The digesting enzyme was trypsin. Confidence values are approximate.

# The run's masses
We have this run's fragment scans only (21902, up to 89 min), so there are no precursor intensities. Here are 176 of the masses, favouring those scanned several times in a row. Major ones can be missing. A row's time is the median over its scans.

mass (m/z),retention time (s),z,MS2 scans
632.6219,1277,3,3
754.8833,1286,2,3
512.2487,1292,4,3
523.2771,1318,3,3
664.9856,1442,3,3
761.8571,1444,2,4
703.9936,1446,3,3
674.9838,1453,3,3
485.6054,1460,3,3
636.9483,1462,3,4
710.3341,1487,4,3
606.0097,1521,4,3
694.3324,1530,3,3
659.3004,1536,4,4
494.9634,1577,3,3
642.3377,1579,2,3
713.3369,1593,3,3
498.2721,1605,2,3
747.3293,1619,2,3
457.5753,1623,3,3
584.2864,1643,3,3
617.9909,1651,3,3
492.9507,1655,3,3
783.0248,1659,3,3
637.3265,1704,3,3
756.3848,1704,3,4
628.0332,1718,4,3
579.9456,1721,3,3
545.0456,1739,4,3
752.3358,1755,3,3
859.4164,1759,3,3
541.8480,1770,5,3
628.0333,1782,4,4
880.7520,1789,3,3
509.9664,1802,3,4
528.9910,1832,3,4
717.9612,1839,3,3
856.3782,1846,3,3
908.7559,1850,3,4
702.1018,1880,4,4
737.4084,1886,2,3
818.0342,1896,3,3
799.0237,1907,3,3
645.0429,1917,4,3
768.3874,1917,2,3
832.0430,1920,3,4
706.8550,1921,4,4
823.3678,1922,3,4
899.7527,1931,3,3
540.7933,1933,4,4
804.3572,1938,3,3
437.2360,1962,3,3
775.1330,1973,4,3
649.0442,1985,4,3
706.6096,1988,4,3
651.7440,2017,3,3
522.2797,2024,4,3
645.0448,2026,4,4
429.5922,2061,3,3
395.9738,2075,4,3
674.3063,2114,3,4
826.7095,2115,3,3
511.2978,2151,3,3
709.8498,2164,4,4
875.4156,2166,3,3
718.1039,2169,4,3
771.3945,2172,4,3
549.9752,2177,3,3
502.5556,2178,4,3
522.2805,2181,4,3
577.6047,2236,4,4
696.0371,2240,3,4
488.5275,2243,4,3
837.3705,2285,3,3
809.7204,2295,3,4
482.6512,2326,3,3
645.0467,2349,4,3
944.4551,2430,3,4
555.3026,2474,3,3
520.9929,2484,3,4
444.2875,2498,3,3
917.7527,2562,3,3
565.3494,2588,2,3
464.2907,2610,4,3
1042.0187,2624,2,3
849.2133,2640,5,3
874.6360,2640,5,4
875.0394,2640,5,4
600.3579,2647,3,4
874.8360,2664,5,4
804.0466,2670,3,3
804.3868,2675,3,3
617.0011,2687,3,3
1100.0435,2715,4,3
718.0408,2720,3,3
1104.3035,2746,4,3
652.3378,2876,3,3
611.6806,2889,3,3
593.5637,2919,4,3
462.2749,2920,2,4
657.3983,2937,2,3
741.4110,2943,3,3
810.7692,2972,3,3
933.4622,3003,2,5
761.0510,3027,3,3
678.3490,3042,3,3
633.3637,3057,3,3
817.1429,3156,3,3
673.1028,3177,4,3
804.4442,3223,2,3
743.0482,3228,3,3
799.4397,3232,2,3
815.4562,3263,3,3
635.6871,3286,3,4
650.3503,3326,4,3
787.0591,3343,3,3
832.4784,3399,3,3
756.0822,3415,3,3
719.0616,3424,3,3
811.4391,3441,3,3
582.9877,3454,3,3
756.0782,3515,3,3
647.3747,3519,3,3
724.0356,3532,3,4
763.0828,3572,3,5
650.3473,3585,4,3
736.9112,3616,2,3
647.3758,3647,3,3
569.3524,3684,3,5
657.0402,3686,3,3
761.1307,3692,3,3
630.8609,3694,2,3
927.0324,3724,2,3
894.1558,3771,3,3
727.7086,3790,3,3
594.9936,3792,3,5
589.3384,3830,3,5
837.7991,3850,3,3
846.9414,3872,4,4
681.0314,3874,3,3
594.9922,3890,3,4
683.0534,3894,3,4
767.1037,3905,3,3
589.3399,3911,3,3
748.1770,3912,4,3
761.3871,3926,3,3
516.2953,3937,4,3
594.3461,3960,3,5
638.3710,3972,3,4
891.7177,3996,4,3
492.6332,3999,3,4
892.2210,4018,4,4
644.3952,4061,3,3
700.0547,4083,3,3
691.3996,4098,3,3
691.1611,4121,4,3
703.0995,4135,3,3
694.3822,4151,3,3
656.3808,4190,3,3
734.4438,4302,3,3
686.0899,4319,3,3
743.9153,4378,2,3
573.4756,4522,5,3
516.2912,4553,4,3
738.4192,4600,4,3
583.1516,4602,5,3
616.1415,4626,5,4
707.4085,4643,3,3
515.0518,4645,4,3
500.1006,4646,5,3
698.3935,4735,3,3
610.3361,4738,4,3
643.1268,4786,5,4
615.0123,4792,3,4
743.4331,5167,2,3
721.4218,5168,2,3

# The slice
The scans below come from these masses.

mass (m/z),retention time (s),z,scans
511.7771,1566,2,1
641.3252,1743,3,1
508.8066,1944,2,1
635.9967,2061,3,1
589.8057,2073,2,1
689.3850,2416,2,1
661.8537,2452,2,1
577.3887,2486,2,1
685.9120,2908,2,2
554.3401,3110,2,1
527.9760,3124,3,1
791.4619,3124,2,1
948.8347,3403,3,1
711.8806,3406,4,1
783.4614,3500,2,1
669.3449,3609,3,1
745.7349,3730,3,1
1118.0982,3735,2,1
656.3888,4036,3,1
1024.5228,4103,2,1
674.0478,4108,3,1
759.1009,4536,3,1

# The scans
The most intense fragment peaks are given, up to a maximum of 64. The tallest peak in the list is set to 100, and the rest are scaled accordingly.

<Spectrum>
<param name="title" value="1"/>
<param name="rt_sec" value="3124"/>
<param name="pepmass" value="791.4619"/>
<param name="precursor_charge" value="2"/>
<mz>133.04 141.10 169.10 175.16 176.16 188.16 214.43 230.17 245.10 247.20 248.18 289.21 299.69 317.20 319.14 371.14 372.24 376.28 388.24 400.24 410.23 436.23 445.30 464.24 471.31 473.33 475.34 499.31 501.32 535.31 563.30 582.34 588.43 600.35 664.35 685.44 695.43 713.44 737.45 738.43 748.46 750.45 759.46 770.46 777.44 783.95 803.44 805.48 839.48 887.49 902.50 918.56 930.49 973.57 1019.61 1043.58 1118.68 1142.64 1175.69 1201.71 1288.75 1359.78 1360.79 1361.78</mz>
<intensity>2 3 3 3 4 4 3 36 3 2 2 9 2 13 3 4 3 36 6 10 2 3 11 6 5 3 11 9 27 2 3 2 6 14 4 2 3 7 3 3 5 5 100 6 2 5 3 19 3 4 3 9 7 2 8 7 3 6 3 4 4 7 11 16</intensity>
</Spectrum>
Putative peptide: (+229.16)-SM(+15.99)VTLGC(+57.02)LVK(+229.16) (firm, 99%)
Fragment annotation:
759.46	prec-CH4SO++
376.28	y1
230.17	intact tag
805.48	y5
600.35	b4-CH4SO
317.20	b1
475.34	y2
400.24	b2-CH4SO
918.56	y6
289.21	a1
499.31	b3-CH4SO
1019.61	y7
930.49	b7-CH4SO
713.44	b5-CH4SO
1043.58	b8-CH4SO
588.43	y3
1142.64	b9-CH4SO
770.46	b6-CH4SO
464.24	b2
748.46	y4
664.35	b4
1201.71	y9-CH4SO
1118.68	y8
563.30	b3
535.31	a3
133.04	C(cam) immonium
777.44	b5

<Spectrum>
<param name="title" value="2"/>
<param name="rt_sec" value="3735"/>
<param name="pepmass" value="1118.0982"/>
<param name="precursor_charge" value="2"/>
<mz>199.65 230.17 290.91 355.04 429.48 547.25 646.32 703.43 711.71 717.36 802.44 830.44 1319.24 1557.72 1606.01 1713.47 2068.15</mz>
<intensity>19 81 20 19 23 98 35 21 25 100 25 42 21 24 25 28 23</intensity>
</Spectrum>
Putative peptide: (+229.16)-SDDVALPLEFTDAAANK(+229.16) (good, 90%)
Fragment annotation:
717.36	b5
547.25	b3
230.17	intact tag
830.44	b6
646.32	b4
703.43	y5

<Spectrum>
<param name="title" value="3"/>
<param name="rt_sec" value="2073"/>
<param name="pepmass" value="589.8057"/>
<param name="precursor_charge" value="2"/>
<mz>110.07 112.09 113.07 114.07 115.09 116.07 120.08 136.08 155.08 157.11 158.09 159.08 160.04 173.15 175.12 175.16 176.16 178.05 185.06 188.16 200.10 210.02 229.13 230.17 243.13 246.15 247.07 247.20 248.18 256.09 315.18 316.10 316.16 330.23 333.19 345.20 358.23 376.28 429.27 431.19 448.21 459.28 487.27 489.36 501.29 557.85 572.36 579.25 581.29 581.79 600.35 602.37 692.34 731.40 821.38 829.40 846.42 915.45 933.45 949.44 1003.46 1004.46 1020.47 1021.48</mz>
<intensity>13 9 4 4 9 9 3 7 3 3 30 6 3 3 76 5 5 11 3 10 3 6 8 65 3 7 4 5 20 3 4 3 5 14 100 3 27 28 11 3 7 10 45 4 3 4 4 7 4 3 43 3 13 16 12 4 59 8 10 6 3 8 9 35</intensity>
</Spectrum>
Putative peptide: (+229.16)-QELMDSAR (firm, 99%)
Fragment annotation:
333.19	y3
175.12	y1
230.17	intact tag
846.42	b5
487.27	b2
600.35	b3
158.09	y1-NH3
358.23	b1
731.40	b4
330.23	a1
692.34	y6
821.38	y7
933.45	b6
459.28	a2
112.09	R-NH3 immonium
915.45	b6-H2O
229.13	y2-NH3
448.21	y4
579.25	y5
246.15	y2
159.08	internal SA
316.16	y3-NH3
581.29	prec-NH3++
247.07	internal MD
829.40	b5-NH3
315.18	y3-H2O
572.36	a3
431.19	y4-NH3
157.11	y1-H2O
243.13	internal EL

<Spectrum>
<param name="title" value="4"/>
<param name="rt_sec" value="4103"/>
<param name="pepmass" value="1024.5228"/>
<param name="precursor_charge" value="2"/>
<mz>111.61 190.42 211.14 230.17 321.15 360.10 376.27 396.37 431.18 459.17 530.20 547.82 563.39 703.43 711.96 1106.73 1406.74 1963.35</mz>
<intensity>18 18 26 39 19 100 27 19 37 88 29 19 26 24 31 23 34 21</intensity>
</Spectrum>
Against scan 2, the neutral mass is about 187.15 Da lighter. Recurring here: scan 2's y5. Shifted by that mass: that scan's b3 to 360.10, b4 to 459.17, b5 to 530.20.
Putative peptide: (+42.01)-SDDVALPLEFTDAAANK(+229.16) (good, 90%)
Fragment annotation:
360.10	b3
459.17	b4
230.17	intact tag
431.18	a4
530.20	b5
376.27	y1
211.14	internal LP
703.43	y5

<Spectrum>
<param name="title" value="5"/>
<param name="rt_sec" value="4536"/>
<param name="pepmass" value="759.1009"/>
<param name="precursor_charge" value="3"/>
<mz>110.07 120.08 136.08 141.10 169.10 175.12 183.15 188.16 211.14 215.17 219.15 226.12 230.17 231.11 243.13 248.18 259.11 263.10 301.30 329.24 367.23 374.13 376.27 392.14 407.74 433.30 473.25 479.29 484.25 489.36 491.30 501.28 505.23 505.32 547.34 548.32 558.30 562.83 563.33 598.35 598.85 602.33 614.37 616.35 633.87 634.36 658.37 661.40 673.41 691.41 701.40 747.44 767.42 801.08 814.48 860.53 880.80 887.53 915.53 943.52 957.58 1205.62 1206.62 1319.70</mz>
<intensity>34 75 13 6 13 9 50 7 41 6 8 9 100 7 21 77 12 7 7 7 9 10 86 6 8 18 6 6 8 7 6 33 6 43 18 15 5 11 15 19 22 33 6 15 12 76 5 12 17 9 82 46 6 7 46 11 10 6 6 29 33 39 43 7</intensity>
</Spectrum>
Putative peptide: (+229.16)-VGDTVIEFDLPLLEEK(+229.16) (firm, 99%)
Fragment annotation:
230.17	intact tag
376.27	y1
701.40	b5
634.36	y3
120.08	F immonium
183.15	internal LP-CO
814.48	b6
747.44	y4
1206.62	b9 isotope
505.32	y2
211.14	internal LP
1205.62	b9
602.33	b4
501.28	b3
957.58	y6
943.52	b7
243.13	internal IE
673.41	a5
616.35	y3-H2O
860.53	y5
374.13	internal EFD-H2O
263.10	internal FD
329.24	b1
479.29	y6++
915.53	a7
505.23	internal IEFD
392.14	internal EFD
658.37	y9-NH3++

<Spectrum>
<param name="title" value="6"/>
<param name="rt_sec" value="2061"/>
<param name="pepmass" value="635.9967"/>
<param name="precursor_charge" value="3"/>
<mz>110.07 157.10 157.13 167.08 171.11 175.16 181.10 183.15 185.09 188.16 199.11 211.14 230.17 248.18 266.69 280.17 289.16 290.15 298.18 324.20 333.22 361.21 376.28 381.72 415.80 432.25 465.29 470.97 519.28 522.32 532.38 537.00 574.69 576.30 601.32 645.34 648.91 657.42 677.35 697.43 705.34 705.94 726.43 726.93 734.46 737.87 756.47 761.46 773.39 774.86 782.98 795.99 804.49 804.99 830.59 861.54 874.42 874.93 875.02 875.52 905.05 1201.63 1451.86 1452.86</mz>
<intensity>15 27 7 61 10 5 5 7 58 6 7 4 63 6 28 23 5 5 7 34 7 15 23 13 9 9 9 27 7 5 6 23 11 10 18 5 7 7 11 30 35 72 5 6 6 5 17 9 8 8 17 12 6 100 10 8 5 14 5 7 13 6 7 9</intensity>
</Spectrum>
Putative peptide: (+229.16)-MASGEPLNDDDRK(+229.16) (firm, 99%)
Fragment annotation:
230.17	intact tag
705.34	b5
324.20	y3++
266.69	y2++
376.28	y1
601.32	y8++
361.21	b1
381.72	y4++
677.35	a5
576.30	b4
432.25	b2
773.39	y12++
333.22	a1
519.28	b3
1201.63	y8
532.38	y2
737.87	y11++

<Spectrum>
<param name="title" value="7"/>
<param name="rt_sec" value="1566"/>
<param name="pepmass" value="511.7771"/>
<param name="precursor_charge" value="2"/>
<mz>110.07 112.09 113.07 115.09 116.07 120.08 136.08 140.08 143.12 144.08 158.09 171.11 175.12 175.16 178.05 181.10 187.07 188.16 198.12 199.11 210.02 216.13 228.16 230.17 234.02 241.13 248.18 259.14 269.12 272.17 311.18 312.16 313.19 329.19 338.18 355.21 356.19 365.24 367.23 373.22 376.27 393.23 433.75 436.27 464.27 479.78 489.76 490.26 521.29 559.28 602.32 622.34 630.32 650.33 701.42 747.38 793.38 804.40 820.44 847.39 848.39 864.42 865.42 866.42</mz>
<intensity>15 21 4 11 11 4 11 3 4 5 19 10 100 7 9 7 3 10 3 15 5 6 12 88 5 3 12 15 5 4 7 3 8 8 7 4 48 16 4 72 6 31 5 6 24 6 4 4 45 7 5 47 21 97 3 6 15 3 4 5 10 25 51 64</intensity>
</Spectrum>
Putative peptide: (+229.16)-YAGEPTR (firm, 99%)
Fragment annotation:
175.12	y1
650.33	b4
230.17	intact tag
373.22	y3
356.19	y3-NH3
622.34	a4
521.29	b3
393.23	b1
464.27	b2
112.09	R-NH3 immonium
630.32	y6
158.09	y1-NH3
365.24	a1
259.14	y2-NH3
199.11	internal PT
136.08	Y immonium
171.11	internal PT-CO
559.28	y5
181.10	internal PT-H2O
747.38	b5
436.27	a2
355.21	y3-H2O
187.07	internal GE

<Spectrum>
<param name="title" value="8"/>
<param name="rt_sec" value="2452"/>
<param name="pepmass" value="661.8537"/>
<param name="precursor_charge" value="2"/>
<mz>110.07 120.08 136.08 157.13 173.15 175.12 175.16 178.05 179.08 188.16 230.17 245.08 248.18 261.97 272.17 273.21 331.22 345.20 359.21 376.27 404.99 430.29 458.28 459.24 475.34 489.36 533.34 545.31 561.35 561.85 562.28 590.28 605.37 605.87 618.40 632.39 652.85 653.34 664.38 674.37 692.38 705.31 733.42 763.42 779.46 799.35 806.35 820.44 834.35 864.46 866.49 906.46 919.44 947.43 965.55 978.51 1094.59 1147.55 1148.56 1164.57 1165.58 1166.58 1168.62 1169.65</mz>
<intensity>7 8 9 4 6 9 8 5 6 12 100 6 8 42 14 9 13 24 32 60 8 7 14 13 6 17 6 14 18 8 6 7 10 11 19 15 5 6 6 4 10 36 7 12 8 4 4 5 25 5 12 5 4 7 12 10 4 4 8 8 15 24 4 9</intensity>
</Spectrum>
Putative peptide: (+229.16)-DNMDELK(+229.16) (firm, 99%)
Fragment annotation:
230.17	intact tag
376.27	y1
705.31	b4
834.35	b5
345.20	b1
618.40	y3
489.36	y2
459.24	b2
978.51	y6
590.28	b3
947.43	b6
733.42	y4
562.28	a3
653.34	prec-NH3++
652.85	prec-H2O++
864.46	y5
806.35	a5
919.44	a6
Probably co-isolated: (+229.16)-EVSFAGQK(+229.16), charge 2, m/z 662.39; its peaks: b2 458.28, b3 545.31, y3 561.35, y4 632.39, b4 692.38, b5 763.42, y5 779.46, b6 820.44, y6 866.49, y7 965.55

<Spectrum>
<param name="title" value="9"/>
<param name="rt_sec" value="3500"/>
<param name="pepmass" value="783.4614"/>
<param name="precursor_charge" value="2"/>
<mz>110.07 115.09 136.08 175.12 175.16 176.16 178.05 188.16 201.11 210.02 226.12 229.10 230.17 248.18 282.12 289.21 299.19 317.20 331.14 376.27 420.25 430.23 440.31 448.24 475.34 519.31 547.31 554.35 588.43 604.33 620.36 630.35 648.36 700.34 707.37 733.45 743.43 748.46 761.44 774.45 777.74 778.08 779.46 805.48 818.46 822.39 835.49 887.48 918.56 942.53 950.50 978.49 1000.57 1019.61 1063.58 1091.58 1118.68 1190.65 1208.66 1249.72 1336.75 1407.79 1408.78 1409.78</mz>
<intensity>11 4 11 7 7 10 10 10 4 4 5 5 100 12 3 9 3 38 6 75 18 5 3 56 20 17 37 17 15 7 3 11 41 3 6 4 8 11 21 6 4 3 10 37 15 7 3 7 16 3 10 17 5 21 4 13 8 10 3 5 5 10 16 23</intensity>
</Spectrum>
Against scan 1, this peptide measures about 16.00 Da lighter. The peaks in common include scan 1's y1, y2, y3, y4, y5, y6, y7 and y8. Shifted by that mass: scan 1's b2 to 448.24, b3 to 547.31, b4 to 648.36, b5 to 761.44.
Putative peptide: (+229.16)-SMVTLGC(+57.02)LVK(+229.16) (firm, 99%)
Fragment annotation:
230.17	intact tag
376.27	y1
448.24	b2
648.36	b4
317.20	b1
805.48	y5
547.31	b3
1019.61	y7
761.44	b5
475.34	y2
420.25	a2
978.49	b7
519.31	a3
918.56	y6
818.46	b6
588.43	y3
1091.58	b8
630.35	b4-H2O
748.46	y4
950.50	a7
1190.65	b9
289.21	a1
1118.68	y8
743.43	b5-H2O
774.45	prec-H2O++
331.14	internal LGC(+57.02)
1249.72	y9
430.23	b2-H2O
1063.58	a8
733.45	a5
620.36	a4

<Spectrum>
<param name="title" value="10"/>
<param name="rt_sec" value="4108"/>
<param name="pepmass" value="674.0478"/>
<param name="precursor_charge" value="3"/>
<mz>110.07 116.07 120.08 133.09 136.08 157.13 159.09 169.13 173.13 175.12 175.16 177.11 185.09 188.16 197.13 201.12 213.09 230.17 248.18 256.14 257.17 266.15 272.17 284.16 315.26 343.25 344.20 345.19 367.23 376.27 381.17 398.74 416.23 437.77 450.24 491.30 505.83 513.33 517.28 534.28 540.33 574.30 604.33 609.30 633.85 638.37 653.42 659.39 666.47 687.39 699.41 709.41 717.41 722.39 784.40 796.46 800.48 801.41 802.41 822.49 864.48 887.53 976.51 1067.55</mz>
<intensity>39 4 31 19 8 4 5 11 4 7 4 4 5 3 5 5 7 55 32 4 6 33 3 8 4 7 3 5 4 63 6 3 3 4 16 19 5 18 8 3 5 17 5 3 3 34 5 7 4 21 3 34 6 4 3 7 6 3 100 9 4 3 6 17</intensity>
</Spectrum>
Putative peptide: (+229.16)-DATGIDPVSLIAFDK(+229.16) (firm, 99%)
Fragment annotation:
802.41	b6
376.27	y1
230.17	intact tag
638.37	y3
709.41	y4
266.15	internal PVS-H2O
120.08	F immonium
687.39	b5
491.30	y2
574.30	b4
1067.55	b9-H2O
169.13	internal PV-CO
822.49	y5
284.16	internal PVS
517.28	b3
213.09	internal DP
659.39	a5
201.12	internal SL
197.13	internal PV
345.19	b1
185.09	internal DP-CO
173.13	internal SL-CO
784.40	b6-H2O
416.23	b2

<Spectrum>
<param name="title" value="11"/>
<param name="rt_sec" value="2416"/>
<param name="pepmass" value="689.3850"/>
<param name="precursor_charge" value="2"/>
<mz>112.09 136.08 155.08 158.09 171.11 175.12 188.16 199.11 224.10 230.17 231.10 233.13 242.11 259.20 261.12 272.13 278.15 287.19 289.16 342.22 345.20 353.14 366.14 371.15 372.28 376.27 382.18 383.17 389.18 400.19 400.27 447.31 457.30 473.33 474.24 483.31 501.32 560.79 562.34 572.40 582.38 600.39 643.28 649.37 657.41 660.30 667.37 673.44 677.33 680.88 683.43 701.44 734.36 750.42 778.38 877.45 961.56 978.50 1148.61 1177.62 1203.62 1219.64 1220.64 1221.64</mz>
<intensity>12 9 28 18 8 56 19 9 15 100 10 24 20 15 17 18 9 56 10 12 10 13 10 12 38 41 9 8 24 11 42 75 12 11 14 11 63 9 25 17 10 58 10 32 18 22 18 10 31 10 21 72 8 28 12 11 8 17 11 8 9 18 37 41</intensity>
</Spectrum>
Putative peptide: (+229.16)-GLTVTPYQNR (firm, 99%)
Fragment annotation:
230.17	intact tag
701.44	b5
501.32	b3
600.39	b4
287.19	b1
175.12	y1
400.27	b2
372.28	a2
677.33	y5
389.18	internal PYQ
233.13	internal PY-CO
660.30	y5-NH3
683.43	b5-H2O
272.13	y2-NH3
158.09	y1-NH3
572.40	a4
261.12	internal PY
978.50	y8
259.20	a1
778.38	y6
112.09	R-NH3 immonium
400.19	y3-NH3
483.31	b3-H2O
877.45	y7
473.33	a3
673.44	a5
289.16	y2
680.88	prec-NH3++
582.38	b4-H2O
199.11	internal TP
136.08	Y immonium
171.11	internal TP-CO
961.56	b7

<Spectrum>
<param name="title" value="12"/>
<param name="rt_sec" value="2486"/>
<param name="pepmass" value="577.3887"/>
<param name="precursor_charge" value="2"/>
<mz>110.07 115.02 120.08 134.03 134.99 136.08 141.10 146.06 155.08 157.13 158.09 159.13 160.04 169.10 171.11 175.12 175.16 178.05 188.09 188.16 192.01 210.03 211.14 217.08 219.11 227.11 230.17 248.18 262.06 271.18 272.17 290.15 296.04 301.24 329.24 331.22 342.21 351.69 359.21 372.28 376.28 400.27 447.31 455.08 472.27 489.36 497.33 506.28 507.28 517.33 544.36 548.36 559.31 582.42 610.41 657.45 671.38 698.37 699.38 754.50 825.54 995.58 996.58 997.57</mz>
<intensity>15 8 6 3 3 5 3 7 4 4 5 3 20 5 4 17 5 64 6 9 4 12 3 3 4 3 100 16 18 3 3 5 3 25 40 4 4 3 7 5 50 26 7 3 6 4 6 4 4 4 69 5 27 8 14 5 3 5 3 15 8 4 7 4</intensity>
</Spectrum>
Putative peptide: (+229.16)-VAPIPAK(+229.16) (firm, 99%)
Fragment annotation:
230.17	intact tag
544.36	y3
376.28	y1
329.24	b1
400.27	b2
301.24	a1
754.50	y5
610.41	b4
825.54	y6
582.42	a4
447.31	y2
497.33	b3
372.28	a2
657.45	y4

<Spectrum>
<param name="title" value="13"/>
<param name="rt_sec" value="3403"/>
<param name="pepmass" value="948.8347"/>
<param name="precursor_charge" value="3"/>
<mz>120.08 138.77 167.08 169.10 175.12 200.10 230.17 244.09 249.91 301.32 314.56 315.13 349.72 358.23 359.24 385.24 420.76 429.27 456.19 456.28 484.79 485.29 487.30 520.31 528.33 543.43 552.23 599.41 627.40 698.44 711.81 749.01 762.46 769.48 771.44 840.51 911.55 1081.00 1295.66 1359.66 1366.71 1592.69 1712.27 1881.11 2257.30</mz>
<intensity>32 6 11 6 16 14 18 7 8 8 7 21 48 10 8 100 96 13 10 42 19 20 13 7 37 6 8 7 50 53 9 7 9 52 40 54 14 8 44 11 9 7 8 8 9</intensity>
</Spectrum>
Putative peptide: (+229.16)-QAVVAAAAGADFIAPSAAM(+15.99)DGQVQAIR (firm, 99%)
Fragment annotation:
840.51	b7
698.44	b5
769.48	b6
627.40	b4
1295.66	y13-CH4SO
771.44	y7
528.33	b3
120.08	F immonium
315.13	internal AGAD
230.17	intact tag
175.12	y1
911.55	b8
200.10	internal QA
487.30	y4
429.27	b2
1359.66	y13
358.23	b1
1366.71	y14-CH4SO
359.24	y3
244.09	internal GAD
169.10	internal AP

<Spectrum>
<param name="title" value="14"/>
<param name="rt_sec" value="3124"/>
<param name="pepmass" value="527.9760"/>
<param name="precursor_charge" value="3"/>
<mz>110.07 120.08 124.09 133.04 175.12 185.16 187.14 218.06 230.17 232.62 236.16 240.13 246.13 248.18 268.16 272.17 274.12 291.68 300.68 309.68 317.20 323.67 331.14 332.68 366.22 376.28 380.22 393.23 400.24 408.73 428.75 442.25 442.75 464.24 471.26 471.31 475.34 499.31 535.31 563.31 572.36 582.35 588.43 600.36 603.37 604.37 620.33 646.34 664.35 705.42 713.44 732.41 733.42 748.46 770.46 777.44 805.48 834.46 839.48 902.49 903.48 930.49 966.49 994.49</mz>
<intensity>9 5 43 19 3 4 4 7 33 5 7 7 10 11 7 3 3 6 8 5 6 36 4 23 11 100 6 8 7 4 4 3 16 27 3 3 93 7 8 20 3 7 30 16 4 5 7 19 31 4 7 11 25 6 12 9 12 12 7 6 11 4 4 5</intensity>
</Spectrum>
The same neutral mass as scan 1, at another charge and at about the same time. The peaks in common include scan 1's b3, b4, b5, y1, y2, y3, y4 and y5.
Putative peptide: (+229.16)-SM(+15.99)VTLGC(+57.02)LVK(+229.16) (firm, 99%)
Fragment annotation:
376.28	y1
475.34	y2
230.17	intact tag
664.35	b4
588.43	y3
464.24	b2
563.31	b3
133.04	C(cam) immonium
646.34	b4-H2O
600.36	b4-CH4SO
834.46	b6
805.48	y5
770.46	b6-CH4SO
366.22	y4-NH3++
246.13	internal C(+57.02)L-CO
777.44	b5
535.31	a3
218.06	internal GC(+57.02)
713.44	b5-CH4SO
499.31	b3-CH4SO
400.24	b2-CH4SO
748.46	y4
317.20	b1
994.49	b7
331.14	internal LGC(+57.02)
930.49	b7-CH4SO
966.49	a7
274.12	internal C(+57.02)L

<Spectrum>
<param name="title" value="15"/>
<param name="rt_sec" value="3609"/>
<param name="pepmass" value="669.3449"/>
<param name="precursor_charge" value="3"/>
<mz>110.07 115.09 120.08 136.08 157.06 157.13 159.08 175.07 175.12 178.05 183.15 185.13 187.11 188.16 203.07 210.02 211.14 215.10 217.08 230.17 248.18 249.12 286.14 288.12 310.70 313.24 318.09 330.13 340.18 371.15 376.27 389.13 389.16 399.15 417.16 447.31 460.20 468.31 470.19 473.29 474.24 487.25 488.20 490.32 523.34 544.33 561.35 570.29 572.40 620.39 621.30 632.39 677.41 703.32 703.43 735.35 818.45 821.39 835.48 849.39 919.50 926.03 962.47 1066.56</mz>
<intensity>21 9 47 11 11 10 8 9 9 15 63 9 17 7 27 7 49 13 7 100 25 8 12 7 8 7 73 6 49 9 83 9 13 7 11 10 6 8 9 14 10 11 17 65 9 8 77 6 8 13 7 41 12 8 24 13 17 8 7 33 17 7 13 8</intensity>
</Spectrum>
Compared with scan 2, this peptide measures about 229.17 Da lighter. The peaks in common include that scan's y5. Moved by the same mass: that scan's b3 to 318.09, b4 to 417.16, b5 to 488.20.
Putative peptide: SDDVALPLEFTDAAANK(+229.16) (firm, 99%)
Fragment annotation:
230.17	intact tag
376.27	y1
561.35	y3
318.09	b3
490.32	y2
183.15	internal LP-CO
340.18	internal PLE
211.14	internal LP
120.08	F immonium
632.39	y4
203.07	b2
703.43	y5
818.45	y6
919.50	y7
187.11	internal DV-CO
488.20	b5
473.29	y2-NH3
215.10	internal DV
389.16	a4
286.14	internal DVA
417.16	b4
487.25	internal PLEF
157.13	internal AL-CO
470.19	b5-H2O
175.07	a2
185.13	internal AL
703.32	internal PLEFTD
249.12	internal FT
1066.56	y8
544.33	y3-NH3
217.08	internal TD
288.12	internal TDA
399.15	b4-H2O
460.20	a5
330.13	internal DDV

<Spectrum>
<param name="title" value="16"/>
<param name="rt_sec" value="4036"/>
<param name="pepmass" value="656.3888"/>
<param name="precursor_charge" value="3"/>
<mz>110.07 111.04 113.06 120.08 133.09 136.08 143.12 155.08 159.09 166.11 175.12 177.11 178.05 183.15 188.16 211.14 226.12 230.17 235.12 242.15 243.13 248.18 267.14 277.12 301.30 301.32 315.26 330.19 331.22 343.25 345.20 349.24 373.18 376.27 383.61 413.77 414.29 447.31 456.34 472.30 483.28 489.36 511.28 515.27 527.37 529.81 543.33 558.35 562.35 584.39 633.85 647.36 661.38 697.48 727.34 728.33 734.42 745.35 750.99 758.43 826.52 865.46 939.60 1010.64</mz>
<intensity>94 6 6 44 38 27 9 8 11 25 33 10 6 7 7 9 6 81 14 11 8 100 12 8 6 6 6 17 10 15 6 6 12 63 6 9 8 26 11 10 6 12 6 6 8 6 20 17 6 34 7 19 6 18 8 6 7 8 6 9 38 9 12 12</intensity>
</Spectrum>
Putative peptide: (+229.16)-ILQIELAVLPDSDRR (firm, 99%)
Fragment annotation:
230.17	intact tag
826.52	b5
584.39	b3
175.12	y1
166.11	y2++
697.48	b4
343.25	b1
267.14	y4++
1010.64	b7
939.60	b6
373.18	y6++
456.34	b2
331.22	y2
727.34	y6-H2O
745.35	y6
315.26	a1
728.33	y6-NH3
515.27	y4-H2O

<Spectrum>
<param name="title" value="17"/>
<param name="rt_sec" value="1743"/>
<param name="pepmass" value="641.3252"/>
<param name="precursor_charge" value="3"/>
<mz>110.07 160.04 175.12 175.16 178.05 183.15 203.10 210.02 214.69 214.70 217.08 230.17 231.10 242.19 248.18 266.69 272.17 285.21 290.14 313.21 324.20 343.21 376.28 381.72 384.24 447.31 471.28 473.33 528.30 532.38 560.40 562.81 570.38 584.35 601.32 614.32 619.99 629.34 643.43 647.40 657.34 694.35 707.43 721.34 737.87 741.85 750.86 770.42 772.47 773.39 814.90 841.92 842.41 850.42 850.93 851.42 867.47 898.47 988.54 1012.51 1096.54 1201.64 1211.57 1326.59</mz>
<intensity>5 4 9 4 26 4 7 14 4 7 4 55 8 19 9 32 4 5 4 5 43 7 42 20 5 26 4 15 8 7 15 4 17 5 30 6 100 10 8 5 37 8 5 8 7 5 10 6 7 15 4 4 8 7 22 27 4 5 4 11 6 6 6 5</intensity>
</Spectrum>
Compared with scan 6, this peptide measures about 15.99 Da heavier. Recurring here: that scan's y2, y2++, y3++, y4++, y8, y8++, y11++ and y12++. Moved by the same mass: scan 6's b5 to 721.34.
Putative peptide: (+229.16)-M(+15.99)ASGEPLNDDDRK(+229.16) (firm, 99%)
Fragment annotation:
619.99	prec-CH4SO+++
230.17	intact tag
324.20	y3++
376.28	y1
657.34	b5-CH4SO
266.69	y2++
601.32	y8++
381.72	y4++
773.39	y12++
528.30	b4-CH4SO
694.35	y10++
721.34	b5
737.87	y11++
532.38	y2
1211.57	b10-CH4SO
1201.64	y8
1096.54	b9-CH4SO
647.40	y3
384.24	b2-CH4SO
471.28	b3-CH4SO
867.47	b7-CH4SO

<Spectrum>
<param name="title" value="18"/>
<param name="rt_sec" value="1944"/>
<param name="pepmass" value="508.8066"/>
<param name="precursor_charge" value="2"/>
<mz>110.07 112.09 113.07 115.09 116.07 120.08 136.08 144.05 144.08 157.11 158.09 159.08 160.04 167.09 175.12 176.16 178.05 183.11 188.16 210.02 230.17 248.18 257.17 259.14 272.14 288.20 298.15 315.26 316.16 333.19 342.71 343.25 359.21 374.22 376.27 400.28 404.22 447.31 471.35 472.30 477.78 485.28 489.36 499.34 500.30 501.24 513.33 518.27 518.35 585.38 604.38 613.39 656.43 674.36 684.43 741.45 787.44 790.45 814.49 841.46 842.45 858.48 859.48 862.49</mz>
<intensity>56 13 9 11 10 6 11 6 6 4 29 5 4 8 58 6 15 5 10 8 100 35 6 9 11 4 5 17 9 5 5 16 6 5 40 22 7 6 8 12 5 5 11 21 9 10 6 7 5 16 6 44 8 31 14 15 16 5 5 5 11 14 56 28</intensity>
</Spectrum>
Putative peptide: (+229.16)-LGVNAGTR (firm, 99%)
Fragment annotation:
230.17	intact tag
175.12	y1
613.39	b4
674.36	y7
158.09	y1-NH3
400.28	b2
499.34	b3
315.26	a1
343.25	b1
741.45	b6
684.43	b5
112.09	R-NH3 immonium
501.24	y5-NH3
316.16	y3-NH3
259.14	y2-NH3
471.35	a3
656.43	a5
518.27	y5
404.22	y4
333.19	y3
157.11	y1-H2O

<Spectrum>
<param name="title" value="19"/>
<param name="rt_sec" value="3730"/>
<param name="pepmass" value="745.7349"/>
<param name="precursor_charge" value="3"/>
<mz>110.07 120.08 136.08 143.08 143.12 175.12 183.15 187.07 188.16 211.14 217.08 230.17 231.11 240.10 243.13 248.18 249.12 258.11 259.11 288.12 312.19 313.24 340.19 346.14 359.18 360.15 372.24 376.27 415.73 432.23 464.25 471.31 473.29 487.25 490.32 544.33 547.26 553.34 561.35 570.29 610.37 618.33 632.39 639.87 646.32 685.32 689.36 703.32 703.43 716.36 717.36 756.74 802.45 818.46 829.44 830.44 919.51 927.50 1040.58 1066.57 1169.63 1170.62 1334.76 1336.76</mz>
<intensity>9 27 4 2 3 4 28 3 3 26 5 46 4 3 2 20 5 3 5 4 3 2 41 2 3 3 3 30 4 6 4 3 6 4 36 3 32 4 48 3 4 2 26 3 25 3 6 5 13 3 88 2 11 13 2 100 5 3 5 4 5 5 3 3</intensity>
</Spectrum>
The same neutral mass as scan 2, in a different charge state and at about the same time. Recurring here: scan 2's b3, b4, b5, b6 and y5.
Putative peptide: (+229.16)-SDDVALPLEFTDAAANK(+229.16) (firm, 99%)
Fragment annotation:
830.44	b6
717.36	b5
561.35	y3
230.17	intact tag
340.19	internal PLE
490.32	y2
547.26	b3
376.27	y1
183.15	internal LP-CO
120.08	F immonium
632.39	y4
211.14	internal LP
646.32	b4
703.43	y5
818.46	y6
802.45	a6
473.29	y2-NH3
432.23	b2
689.36	a5
1169.63	b9
919.51	y7
217.08	internal TD
1040.58	b8
703.32	internal PLEFTD
249.12	internal FT
487.25	internal PLEF
288.12	internal TDA
231.11	internal FT-H2O
1066.57	y8
544.33	y3-NH3
258.11	internal DAA
187.07	internal DA
927.50	b7
243.13	internal LE
143.08	internal AA
618.33	a4

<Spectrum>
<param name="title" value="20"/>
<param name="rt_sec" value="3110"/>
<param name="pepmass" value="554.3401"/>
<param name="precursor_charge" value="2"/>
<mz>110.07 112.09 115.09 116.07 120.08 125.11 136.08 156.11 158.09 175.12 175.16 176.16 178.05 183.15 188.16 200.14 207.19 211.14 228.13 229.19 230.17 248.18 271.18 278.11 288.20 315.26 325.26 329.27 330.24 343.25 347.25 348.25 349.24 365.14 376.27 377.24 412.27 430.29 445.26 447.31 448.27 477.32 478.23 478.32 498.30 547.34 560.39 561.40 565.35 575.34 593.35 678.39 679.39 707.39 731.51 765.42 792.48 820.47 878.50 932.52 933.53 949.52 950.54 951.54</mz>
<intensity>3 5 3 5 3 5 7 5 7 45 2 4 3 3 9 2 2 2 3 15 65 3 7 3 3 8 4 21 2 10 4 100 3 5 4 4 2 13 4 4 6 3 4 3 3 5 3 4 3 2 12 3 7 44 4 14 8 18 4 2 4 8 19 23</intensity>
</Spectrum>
Putative peptide: (+229.16)-ISYNLLR (firm, 98%)
Fragment annotation:
230.17	intact tag
175.12	y1
707.39	b4
820.47	b5
765.42	y6
430.29	b2
593.35	b3
343.25	b1
315.26	a1
792.48	a5
136.08	Y immonium
158.09	y1-NH3
679.39	a4
271.18	y2-NH3
365.14	internal SYN
112.09	R-NH3 immonium
478.23	internal SYNL
565.35	a3
498.30	y4-NH3
678.39	y5
288.20	y2
412.27	b2-H2O
575.34	b3-H2O

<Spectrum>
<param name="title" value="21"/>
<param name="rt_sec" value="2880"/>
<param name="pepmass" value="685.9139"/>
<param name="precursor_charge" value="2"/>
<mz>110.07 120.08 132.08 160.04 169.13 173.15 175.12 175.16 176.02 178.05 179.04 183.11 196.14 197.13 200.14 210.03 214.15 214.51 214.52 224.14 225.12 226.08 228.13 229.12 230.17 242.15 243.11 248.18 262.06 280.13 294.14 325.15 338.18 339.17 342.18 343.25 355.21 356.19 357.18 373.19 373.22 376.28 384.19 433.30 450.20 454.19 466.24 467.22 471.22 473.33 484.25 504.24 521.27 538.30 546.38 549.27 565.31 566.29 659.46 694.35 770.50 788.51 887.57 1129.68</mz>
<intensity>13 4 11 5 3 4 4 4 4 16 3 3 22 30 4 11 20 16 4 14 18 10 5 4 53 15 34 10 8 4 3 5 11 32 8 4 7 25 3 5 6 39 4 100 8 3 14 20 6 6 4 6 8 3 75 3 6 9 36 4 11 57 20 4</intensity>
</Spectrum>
Putative peptide: QLNQVEILGK(+229.16) (firm, 99%)
Fragment annotation:
433.30	y2
546.38	y3
788.51	y5
230.17	intact tag
376.28	y1
659.46	y4
243.11	internal NQ
339.17	b3-NH3
356.19	b3
887.57	y6
214.15	a2
467.22	b4-NH3
225.12	b2-NH3
242.15	b2
224.14	b2-H2O
466.24	b4-H2O
338.18	b3-H2O
770.50	y5-H2O
566.29	b5-NH3
342.18	internal NQV
471.22	internal NQVE
565.31	b5-H2O
228.13	internal LN
1129.68	y8
484.25	b4
229.12	internal VE
694.35	b6-H2O
200.14	internal LN-CO
357.18	internal QVE

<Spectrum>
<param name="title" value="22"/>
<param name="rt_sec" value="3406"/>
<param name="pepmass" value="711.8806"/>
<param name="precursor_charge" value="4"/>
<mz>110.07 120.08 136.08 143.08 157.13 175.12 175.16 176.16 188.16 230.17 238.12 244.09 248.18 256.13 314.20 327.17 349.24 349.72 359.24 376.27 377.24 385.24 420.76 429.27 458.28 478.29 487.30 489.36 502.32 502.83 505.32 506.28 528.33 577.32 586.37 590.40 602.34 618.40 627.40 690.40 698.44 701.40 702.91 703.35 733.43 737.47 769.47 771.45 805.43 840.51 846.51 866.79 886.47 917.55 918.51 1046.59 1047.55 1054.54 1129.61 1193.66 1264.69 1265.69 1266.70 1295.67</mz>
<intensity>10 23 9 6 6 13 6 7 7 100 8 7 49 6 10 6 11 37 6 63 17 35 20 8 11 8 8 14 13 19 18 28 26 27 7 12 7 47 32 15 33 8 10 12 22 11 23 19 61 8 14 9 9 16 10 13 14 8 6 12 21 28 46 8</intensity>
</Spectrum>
Same neutral mass as scan 13, in a different charge state and at about the same time. The peaks in common include that scan's b4, b5, b6, b7, y1, y3, y4 and y7.
Putative peptide: (+229.16)-QAVVAAAAGADFIAPSAAM(+15.99)DGQVQAIR (good, 90%)
Fragment annotation:
230.17	intact tag
698.44	b5
627.40	b4
528.33	b3
769.47	b6
120.08	F immonium
771.45	y7
175.12	y1
886.47	y8
1295.67	y13-CH4SO
429.27	b2
840.51	b7
487.30	y4
586.37	y5
359.24	y3

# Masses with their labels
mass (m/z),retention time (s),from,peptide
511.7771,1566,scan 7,(+229.16)-YAGEPTR
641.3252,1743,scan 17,(+229.16)-M(+15.99)ASGEPLNDDDRK(+229.16)
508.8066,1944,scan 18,(+229.16)-LGVNAGTR
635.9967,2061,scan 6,(+229.16)-MASGEPLNDDDRK(+229.16)
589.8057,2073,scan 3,(+229.16)-QELMDSAR
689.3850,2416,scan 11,(+229.16)-GLTVTPYQNR
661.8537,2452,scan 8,(+229.16)-DNMDELK(+229.16)
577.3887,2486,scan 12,(+229.16)-VAPIPAK(+229.16)
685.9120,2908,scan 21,QLNQVEILGK(+229.16)
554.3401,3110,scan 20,(+229.16)-ISYNLLR
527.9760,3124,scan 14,(+229.16)-SM(+15.99)VTLGC(+57.02)LVK(+229.16)
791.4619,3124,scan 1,(+229.16)-SM(+15.99)VTLGC(+57.02)LVK(+229.16)
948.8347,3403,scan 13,(+229.16)-QAVVAAAAGADFIAPSAAM(+15.99)DGQVQAIR
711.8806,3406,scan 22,(+229.16)-QAVVAAAAGADFIAPSAAM(+15.99)DGQVQAIR
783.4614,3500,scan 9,(+229.16)-SMVTLGC(+57.02)LVK(+229.16)
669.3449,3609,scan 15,SDDVALPLEFTDAAANK(+229.16)
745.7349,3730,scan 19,(+229.16)-SDDVALPLEFTDAAANK(+229.16)
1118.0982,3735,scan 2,(+229.16)-SDDVALPLEFTDAAANK(+229.16)
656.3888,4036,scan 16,(+229.16)-ILQIELAVLPDSDRR
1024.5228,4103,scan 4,(+42.01)-SDDVALPLEFTDAAANK(+229.16)
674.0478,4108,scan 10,(+229.16)-DATGIDPVSLIAFDK(+229.16)
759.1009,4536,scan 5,(+229.16)-VGDTVIEFDLPLLEEK(+229.16)